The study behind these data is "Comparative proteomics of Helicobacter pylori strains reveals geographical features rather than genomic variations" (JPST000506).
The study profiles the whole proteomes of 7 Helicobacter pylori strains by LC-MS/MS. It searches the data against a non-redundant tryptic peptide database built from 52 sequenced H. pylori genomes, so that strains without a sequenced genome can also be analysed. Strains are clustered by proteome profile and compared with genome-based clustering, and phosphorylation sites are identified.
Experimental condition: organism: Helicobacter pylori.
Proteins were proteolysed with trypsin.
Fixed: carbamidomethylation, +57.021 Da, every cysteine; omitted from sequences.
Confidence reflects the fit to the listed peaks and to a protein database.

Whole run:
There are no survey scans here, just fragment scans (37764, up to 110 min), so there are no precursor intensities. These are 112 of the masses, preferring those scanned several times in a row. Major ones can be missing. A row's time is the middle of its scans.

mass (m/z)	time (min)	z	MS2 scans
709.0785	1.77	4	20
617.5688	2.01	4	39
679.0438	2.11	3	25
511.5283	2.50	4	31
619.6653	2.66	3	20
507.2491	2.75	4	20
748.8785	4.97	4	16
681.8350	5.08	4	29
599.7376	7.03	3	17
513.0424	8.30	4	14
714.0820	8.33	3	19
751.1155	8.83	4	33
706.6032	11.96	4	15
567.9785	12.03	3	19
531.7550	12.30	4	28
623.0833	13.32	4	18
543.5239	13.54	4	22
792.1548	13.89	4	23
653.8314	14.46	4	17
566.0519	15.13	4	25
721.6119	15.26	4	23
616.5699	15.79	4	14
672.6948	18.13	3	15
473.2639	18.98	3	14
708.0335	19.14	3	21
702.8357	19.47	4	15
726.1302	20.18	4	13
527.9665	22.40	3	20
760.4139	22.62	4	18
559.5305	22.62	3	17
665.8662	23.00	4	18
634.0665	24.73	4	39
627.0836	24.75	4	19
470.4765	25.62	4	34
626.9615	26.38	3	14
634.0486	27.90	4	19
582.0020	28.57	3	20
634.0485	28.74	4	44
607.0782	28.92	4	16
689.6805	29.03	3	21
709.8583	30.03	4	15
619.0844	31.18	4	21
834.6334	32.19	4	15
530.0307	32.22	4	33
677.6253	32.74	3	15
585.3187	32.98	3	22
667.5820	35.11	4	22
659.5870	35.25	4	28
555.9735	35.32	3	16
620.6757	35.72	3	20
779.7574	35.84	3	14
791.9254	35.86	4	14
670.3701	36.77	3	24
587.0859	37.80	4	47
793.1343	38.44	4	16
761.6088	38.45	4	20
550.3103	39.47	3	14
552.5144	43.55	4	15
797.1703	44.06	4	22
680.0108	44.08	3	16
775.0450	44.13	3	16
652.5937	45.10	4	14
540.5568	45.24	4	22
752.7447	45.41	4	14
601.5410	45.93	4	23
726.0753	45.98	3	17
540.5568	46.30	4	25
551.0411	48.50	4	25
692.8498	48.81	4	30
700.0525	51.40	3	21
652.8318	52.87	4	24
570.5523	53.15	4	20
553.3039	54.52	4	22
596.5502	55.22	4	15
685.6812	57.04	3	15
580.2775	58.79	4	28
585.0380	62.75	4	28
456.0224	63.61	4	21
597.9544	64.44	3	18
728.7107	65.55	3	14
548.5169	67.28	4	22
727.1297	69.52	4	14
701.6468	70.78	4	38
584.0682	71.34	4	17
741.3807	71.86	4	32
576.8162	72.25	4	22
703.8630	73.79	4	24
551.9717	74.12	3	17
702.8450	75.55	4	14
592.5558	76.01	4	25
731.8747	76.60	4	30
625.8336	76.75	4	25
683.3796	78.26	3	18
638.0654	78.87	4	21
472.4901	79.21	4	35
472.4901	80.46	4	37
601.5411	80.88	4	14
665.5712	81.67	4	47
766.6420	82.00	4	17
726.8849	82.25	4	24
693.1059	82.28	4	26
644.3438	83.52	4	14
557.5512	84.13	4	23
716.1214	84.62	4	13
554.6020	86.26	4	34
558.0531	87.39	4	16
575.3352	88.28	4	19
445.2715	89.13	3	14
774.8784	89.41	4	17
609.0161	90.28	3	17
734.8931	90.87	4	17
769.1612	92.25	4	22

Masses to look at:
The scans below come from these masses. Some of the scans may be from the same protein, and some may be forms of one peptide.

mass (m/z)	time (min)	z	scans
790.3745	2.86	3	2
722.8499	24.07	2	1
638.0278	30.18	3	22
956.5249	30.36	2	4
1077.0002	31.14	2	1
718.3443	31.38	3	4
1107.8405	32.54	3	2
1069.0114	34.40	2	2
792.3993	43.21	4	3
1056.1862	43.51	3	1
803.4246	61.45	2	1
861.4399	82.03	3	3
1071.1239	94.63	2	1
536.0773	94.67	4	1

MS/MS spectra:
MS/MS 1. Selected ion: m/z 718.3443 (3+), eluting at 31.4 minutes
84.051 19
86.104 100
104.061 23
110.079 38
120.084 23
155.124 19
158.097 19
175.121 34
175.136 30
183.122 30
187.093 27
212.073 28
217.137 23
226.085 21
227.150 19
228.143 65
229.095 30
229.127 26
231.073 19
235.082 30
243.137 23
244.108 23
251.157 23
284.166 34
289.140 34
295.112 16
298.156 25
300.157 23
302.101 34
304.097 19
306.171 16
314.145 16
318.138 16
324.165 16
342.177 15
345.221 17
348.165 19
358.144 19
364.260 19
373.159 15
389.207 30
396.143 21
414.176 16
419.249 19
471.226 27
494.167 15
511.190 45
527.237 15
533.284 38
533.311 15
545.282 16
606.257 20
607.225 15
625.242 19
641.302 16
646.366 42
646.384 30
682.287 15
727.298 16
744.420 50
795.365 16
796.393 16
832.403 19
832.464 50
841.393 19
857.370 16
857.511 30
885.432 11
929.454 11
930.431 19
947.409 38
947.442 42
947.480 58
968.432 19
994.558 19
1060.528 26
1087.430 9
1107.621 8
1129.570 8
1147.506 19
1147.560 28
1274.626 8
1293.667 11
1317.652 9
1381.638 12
Candidate: INNESTLSM(ox)SIDDAINLMR
Certainty: 0.99
Lower-ranked matches: none close
Source protein: Peptidase S41 (B0X56_03870, A0ABD6QXG8)
Marked peaks: [(175.121, "y1+"), (324.165, "b3-H2O+"), (342.177, "b3+"), (419.249, "y3+"), (471.226, "b4+"), (533.284, "y4+"), (641.302, "b6-H2O+"), (646.366, "y5+"), (841.393, "b8-H2O+"), (929.454, "y8-H2O+"), (930.431, "y8-NH3+"), (947.480, "y8+"), (1060.528, "y9+"), (1129.570, "y10-H2O+"), (1147.560, "y10+"), (1317.652, "y12-CH4SO+"), (1381.638, "y12+")]

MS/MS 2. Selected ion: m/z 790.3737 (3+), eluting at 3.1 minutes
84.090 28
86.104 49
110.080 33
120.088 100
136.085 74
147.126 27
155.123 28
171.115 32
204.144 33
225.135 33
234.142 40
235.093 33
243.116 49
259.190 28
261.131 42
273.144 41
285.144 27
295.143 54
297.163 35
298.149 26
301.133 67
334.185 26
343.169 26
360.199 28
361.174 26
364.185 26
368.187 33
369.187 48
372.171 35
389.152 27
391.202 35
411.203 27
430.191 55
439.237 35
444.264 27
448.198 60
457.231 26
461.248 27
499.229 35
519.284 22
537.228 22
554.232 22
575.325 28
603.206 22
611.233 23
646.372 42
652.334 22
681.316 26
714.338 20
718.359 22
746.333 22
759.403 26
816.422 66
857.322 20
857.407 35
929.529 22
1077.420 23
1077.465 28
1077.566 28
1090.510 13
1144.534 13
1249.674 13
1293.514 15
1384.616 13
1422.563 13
Candidate: HYFFFDYGFSEIGLANQSVK
Certainty: 0.90
Lower-ranked matches: none close
Source protein: Outer membrane protein (mp26, A0A7G1HS70)
Marked peaks: [(301.133, "b2+"), (430.191, "b3-H2O+"), (448.198, "b3+"), (575.325, "y5+"), (646.372, "y6+"), (929.529, "y9+"), (1077.465, "b8+"), (1293.514, "b10-H2O+"), (1422.563, "b11-H2O+")]

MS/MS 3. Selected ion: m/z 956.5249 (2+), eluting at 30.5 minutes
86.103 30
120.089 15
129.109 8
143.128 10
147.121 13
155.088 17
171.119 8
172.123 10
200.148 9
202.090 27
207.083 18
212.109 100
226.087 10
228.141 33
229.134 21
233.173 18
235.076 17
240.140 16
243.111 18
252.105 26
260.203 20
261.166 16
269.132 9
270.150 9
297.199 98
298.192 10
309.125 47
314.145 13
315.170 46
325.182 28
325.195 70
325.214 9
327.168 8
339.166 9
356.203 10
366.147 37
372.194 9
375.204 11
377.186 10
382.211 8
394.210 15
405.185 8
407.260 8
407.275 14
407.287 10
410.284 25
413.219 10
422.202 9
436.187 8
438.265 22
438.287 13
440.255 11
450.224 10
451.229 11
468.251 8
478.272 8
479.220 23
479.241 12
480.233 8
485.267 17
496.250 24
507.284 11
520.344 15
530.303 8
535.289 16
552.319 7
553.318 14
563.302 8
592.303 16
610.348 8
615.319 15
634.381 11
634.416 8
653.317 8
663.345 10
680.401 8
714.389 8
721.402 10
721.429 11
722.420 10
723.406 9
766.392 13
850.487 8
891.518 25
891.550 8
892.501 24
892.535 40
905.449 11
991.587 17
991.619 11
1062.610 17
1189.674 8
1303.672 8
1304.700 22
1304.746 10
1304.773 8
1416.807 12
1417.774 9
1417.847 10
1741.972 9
Candidate: GNPGGLLNQAVGLSNLFIK
Certainty: 0.90
Lower-ranked matches: none close
Source protein: Peptidase S41 (B0X56_03870, A0ABD6QXG8)
Marked peaks: [(407.260, "y3+"), (468.251, "a6+"), (479.220, "b6-NH3+"), (496.250, "b6+"), (520.344, "y4+"), (592.303, "b7-NH3+"), (634.381, "y5+"), (721.429, "y6+"), (891.518, "y8+"), (905.449, "b10-NH3+"), (1189.674, "y11+"), (1416.807, "y13+")]

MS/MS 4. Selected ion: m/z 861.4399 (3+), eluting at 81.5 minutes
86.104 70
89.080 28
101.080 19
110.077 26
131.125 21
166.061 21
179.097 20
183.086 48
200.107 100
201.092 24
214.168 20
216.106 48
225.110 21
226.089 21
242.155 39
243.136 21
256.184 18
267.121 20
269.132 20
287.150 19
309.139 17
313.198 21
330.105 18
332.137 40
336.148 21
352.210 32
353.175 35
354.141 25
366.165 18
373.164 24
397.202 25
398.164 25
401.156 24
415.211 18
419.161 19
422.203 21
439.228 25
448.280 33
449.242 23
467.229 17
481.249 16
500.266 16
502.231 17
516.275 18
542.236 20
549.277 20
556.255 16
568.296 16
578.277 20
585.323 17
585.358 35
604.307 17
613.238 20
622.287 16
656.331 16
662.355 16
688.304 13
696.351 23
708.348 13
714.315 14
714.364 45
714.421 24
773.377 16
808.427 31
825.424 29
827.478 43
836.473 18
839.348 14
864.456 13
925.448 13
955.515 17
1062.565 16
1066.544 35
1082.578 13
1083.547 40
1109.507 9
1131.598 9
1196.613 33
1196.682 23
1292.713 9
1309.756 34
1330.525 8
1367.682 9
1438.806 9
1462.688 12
Candidate: AQLQNTAQSMAELLQQIEHSITK
Certainty: 0.90
Lower-ranked matches: none close
Source protein: Outer membrane protein (mp26, A0A7G1HS70)
Marked peaks: [(200.107, "b2+"), (448.280, "y4+"), (656.331, "b6+"), (714.364, "y6+"), (827.478, "y7+"), (864.456, "y15++"), (925.448, "b9-NH3+"), (955.515, "y8+"), (1062.565, "y19-H2O++"), (1066.544, "y9-NH3+"), (1196.682, "y10+"), (1292.713, "y11-NH3+"), (1309.756, "y11+"), (1438.806, "y12+")]

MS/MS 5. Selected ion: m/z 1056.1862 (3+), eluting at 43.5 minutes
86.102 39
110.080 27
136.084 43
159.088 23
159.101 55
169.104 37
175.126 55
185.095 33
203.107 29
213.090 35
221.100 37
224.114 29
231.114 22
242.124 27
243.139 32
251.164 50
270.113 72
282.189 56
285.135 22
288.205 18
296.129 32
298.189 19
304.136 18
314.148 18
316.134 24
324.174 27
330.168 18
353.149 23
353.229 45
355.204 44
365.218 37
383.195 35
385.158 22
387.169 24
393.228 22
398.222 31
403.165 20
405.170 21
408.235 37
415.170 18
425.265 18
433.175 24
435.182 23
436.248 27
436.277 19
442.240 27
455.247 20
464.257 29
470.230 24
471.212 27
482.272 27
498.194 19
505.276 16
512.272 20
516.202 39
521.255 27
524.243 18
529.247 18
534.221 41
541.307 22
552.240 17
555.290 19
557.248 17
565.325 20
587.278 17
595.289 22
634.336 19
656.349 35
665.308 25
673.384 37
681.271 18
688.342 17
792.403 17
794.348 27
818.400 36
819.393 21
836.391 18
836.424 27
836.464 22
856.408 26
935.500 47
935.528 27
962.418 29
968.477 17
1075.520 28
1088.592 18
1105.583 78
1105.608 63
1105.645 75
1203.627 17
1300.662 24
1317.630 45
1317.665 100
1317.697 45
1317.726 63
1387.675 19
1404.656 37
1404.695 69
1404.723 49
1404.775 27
Candidate: YGTTEIEPALATSWEISPDGLVYTFHLR
Certainty: 0.90
Lower-ranked matches: none close
Source protein: Peptide ABC transporter substrate-binding protein (AA973_01470, A0A1A9H982)
Marked peaks: [(288.205, "y2+"), (405.170, "b4-H2O+"), (408.235, "y3-NH3+"), (425.265, "y3+"), (534.221, "b5-H2O+"), (552.240, "b5+"), (656.349, "y5-NH3+"), (665.308, "b6+"), (673.384, "y5+"), (794.348, "b7+"), (935.500, "y7+"), (1075.520, "b10+"), (1088.592, "y9-NH3+"), (1105.608, "y9+"), (1203.627, "y10-NH3+"), (1300.662, "y11-NH3+"), (1317.697, "y11+"), (1387.675, "y12-NH3+"), (1404.723, "y12+")]

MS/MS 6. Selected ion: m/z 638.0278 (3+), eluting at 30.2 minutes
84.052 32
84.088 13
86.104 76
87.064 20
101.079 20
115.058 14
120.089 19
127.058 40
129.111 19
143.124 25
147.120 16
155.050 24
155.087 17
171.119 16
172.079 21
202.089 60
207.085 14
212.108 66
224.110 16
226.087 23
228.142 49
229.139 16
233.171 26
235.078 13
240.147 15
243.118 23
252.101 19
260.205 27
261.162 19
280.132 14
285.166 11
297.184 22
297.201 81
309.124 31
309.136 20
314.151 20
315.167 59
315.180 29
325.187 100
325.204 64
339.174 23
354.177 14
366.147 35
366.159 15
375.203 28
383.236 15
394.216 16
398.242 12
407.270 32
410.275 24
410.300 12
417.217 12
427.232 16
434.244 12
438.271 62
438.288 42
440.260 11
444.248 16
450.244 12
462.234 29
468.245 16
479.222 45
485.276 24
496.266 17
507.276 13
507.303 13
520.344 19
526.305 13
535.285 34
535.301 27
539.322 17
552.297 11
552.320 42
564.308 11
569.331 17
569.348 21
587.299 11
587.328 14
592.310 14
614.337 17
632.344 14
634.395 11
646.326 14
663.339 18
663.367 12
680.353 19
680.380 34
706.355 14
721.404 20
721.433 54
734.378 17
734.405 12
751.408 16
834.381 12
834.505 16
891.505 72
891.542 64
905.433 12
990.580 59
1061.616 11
Same neutral mass as scan 3, at another charge and at about the same time. Recurring here: scan 3's y3+, y4+, y5+ and y6+.
Candidate: GNPGGLLNQAVGLSNLFIK
Certainty: 0.90
Lower-ranked matches: none close
Source protein: Peptidase S41 (B0X56_03870, A0ABD6QXG8)
Marked peaks: [(252.101, "b3-NH3+"), (309.124, "b4-NH3+"), (366.147, "b5-NH3+"), (407.270, "y3+"), (479.222, "b6-NH3+"), (520.344, "y4+"), (592.310, "b7-NH3+"), (632.344, "precursor-NH3+++"), (634.395, "y5+"), (706.355, "b8-NH3+"), (721.433, "y6+"), (834.505, "y7+"), (891.542, "y8+"), (905.433, "b10-NH3+"), (990.580, "y9+"), (1061.616, "y10+")]

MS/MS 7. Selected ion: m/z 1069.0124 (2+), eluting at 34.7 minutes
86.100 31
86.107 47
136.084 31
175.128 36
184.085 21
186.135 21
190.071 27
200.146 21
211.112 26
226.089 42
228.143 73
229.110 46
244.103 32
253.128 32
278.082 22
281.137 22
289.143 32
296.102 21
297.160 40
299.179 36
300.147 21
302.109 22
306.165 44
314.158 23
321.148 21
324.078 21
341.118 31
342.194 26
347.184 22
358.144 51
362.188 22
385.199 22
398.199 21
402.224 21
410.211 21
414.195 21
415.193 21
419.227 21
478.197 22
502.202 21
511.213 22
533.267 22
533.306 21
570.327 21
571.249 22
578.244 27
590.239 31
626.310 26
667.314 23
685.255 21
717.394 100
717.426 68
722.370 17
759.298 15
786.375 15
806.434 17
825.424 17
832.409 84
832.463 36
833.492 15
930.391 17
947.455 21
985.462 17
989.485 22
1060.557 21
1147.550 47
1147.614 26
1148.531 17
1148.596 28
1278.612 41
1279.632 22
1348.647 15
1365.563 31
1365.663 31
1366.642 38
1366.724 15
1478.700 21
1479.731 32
Candidate: INNESTLSMSIDDAINLMR
Certainty: 0.90
Lower-ranked matches: none close
Source protein: Peptidase S41 (B0X56_03870, A0ABD6QXG8)
Marked peaks: [(306.165, "y2+"), (402.224, "y3-NH3+"), (717.394, "y6+"), (947.455, "y8+"), (1060.557, "y9+"), (1278.612, "y11+"), (1348.647, "y12-NH3+"), (1365.663, "y12+")]

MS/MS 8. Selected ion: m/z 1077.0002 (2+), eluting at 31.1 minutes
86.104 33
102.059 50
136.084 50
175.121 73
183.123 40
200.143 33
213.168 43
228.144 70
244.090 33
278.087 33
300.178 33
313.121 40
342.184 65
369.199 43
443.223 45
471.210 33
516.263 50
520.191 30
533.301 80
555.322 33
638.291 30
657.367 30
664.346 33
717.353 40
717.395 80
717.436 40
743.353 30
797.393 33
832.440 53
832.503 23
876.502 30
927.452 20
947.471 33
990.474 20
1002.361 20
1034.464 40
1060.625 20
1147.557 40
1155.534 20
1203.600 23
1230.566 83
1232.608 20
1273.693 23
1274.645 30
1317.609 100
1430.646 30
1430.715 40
The same neutral mass as scan 1, in a different charge state and at about the same time. Shared peaks include that scan's y1+, y8+ and y10+.
Candidate: INNESTLSM(ox)SIDDAINLMR
Certainty: 0.90
Lower-ranked matches: none close
Source protein: Peptidase S41 (B0X56_03870, A0ABD6QXG8)
Marked peaks: [(175.121, "y1+"), (200.143, "a2+"), (443.223, "a4+"), (471.210, "b4+"), (516.263, "y4-NH3+"), (717.395, "y6+"), (832.440, "y7+"), (947.471, "y8+"), (1147.557, "y10+"), (1430.715, "y13-CH4SO+")]

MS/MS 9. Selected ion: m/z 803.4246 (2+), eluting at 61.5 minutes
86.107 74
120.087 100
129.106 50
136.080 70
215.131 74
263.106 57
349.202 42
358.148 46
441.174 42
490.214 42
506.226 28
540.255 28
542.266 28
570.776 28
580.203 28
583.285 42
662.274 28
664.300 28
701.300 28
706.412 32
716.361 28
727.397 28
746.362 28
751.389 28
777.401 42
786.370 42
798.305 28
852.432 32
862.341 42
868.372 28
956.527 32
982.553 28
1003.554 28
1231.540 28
Candidate: HSDNPLLIIDGQQR
Certainty: 0.90
Lower-ranked matches: none close
Source protein: DUF262 domain-containing protein (HG562_04340, A0AAE7TRE2)
Marked peaks: [(664.300, "b6+"), (716.361, "y6+"), (777.401, "b7+"), (1003.554, "b9+")]

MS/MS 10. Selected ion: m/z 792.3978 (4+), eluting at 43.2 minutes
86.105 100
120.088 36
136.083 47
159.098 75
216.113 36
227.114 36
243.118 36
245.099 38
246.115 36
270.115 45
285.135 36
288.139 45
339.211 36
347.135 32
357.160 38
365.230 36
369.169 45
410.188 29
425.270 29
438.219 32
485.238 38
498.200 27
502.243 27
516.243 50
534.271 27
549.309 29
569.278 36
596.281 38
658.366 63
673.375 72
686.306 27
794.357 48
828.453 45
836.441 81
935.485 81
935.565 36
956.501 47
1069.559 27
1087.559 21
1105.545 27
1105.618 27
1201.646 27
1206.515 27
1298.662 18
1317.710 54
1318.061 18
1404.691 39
The same neutral mass as scan 5, at another charge and at about the same time. Shared peaks include scan 5's b7+, y3+, y5+, y9+ and y11+.
Candidate: YGTTEIEPALATSWEISPDGLVYTFHLR
Certainty: 0.60
Lower-ranked matches: none close
Source protein: Peptide ABC transporter substrate-binding protein (AA973_01470, A0A1A9H982), if the peptide is right
Marked peaks: [(425.270, "y3+"), (673.375, "y5+"), (794.357, "b7+"), (836.441, "y6+"), (1105.618, "y9+"), (1317.710, "y11+")]

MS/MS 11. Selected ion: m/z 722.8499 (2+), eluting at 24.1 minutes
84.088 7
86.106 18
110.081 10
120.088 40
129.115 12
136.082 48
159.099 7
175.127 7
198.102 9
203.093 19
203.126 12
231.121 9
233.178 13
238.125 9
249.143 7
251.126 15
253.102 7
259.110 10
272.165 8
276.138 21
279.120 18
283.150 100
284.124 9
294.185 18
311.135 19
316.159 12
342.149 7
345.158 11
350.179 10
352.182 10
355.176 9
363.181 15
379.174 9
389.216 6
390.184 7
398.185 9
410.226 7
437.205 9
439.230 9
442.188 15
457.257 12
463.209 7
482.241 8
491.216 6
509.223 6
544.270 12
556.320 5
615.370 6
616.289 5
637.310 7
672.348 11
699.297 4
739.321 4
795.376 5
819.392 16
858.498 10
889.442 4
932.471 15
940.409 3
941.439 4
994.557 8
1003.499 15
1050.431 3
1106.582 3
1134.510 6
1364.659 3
Candidate: YFMALFQSYFK
Certainty: 0.90
Lower-ranked matches: none close
Source protein: Uncharacterized protein (F7218_07385, A0A7K1P208)
Marked peaks: [(294.185, "y2+"), (311.135, "b2+"), (439.230, "y3-H2O+"), (544.270, "y4+"), (819.392, "y6+"), (932.471, "y7+"), (1003.499, "y8+"), (1134.510, "b9-NH3+")]

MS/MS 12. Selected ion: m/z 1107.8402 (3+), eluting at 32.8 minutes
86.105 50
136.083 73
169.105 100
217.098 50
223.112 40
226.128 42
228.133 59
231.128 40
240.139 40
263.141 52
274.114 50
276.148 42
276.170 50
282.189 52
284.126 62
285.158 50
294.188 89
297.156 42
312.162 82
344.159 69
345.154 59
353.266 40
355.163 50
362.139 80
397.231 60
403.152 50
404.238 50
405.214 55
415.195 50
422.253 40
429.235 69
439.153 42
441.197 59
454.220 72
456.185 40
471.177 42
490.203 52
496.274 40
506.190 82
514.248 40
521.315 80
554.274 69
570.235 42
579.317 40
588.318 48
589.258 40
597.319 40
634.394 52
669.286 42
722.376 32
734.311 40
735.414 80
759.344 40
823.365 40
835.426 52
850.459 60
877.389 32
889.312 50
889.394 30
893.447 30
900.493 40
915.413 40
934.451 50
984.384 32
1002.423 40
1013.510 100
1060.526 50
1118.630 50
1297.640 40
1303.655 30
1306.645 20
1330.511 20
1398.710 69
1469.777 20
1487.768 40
Candidate: GADGSSMDPALVTDGESYVATGNIYDTLVQFK
Certainty: 0.60
Lower-ranked matches: none close
Source protein: Peptide ABC transporter substrate-binding protein (AA973_01470, A0A1A9H982), if the peptide is right
Marked peaks: [(276.170, "y2-H2O+"), (405.214, "y3-NH3+"), (521.315, "y4+"), (634.394, "y5+"), (850.459, "y7+"), (1002.423, "b11+"), (1060.526, "y19++"), (1398.710, "y12+"), (1469.777, "y13+")]

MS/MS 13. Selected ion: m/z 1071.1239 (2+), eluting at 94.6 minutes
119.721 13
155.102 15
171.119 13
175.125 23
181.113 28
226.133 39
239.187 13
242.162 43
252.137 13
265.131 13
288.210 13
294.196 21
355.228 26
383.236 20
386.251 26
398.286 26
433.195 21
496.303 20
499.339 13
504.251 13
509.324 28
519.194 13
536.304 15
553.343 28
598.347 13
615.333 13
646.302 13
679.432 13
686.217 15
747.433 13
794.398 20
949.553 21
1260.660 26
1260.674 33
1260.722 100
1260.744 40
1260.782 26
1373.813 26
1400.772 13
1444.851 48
Candidate: ATALGLAVAIPTLIAYNSLLR
Certainty: 0.90
Lower-ranked matches: none close
Source protein: Biopolymer transport protein ExbB (exbB, O25897)
Marked peaks: [(598.347, "b7+"), (949.553, "y8+"), (1260.722, "y11+"), (1373.813, "y12+"), (1444.851, "y13+")]

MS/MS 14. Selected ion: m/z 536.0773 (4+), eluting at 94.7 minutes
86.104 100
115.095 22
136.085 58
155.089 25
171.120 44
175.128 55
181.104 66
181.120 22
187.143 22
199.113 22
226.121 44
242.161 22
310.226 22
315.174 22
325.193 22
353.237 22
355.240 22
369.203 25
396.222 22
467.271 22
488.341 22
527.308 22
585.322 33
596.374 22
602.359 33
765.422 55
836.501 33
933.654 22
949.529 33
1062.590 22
Candidate: ATALGLAVAIPTLIAYNSLLR
Certainty: 0.60
Lower-ranked matches: none close
Source protein: Biopolymer transport protein ExbB (exbB, O25897), if the peptide is right
Marked peaks: [(226.121, "b3-H2O+"), (396.222, "b5-H2O+"), (602.359, "y5+"), (765.422, "y6+"), (949.529, "y8+")]

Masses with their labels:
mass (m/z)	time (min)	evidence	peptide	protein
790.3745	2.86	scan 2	HYFFFDYGFSEIGLANQSVK	mp26
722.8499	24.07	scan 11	YFMALFQSYFK	Uncharacterized protein (A0A7K1P208)
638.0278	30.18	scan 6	GNPGGLLNQAVGLSNLFIK	Peptidase S41 (A0ABD6QXG8)
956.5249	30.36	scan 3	GNPGGLLNQAVGLSNLFIK	Peptidase S41 (A0ABD6QXG8)
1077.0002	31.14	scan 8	INNESTLSM(ox)SIDDAINLMR	Peptidase S41 (A0ABD6QXG8)
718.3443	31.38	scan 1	INNESTLSM(ox)SIDDAINLMR	Peptidase S41 (A0ABD6QXG8)
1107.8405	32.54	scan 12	GADGSSMDPALVTDGESYVATGNIYDTLVQFK (uncertain)	Peptide ABC transporter substrate-binding protein (A0A1A9H982), if the peptide is right
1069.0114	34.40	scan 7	INNESTLSMSIDDAINLMR	Peptidase S41 (A0ABD6QXG8)
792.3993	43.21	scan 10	YGTTEIEPALATSWEISPDGLVYTFHLR (uncertain)	Peptide ABC transporter substrate-binding protein (A0A1A9H982), if the peptide is right
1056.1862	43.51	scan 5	YGTTEIEPALATSWEISPDGLVYTFHLR	Peptide ABC transporter substrate-binding protein (A0A1A9H982)
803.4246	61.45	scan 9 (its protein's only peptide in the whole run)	HSDNPLLIIDGQQR	DUF262 domain-containing protein (A0AAE7TRE2) (rests on one peptide)
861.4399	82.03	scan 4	AQLQNTAQSMAELLQQIEHSITK	mp26
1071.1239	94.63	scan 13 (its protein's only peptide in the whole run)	ATALGLAVAIPTLIAYNSLLR	exbB (rests on one peptide)
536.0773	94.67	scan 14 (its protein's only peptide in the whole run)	ATALGLAVAIPTLIAYNSLLR (uncertain)	exbB, if the peptide is right (rests on one peptide)

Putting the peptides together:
- Scans 1, 3, 6, 7 and 8: 2 peptides of Peptidase S41 (B0X56_03870, A0ABD6QXG8). These scans cover residues 149-167 and 246-264 of its 459 residues.
- Scans 2 and 4: 2 peptides of Outer membrane protein (mp26, A0A7G1HS70). These scans cover residues 178-200 and 1077-1096 of its 1230 residues.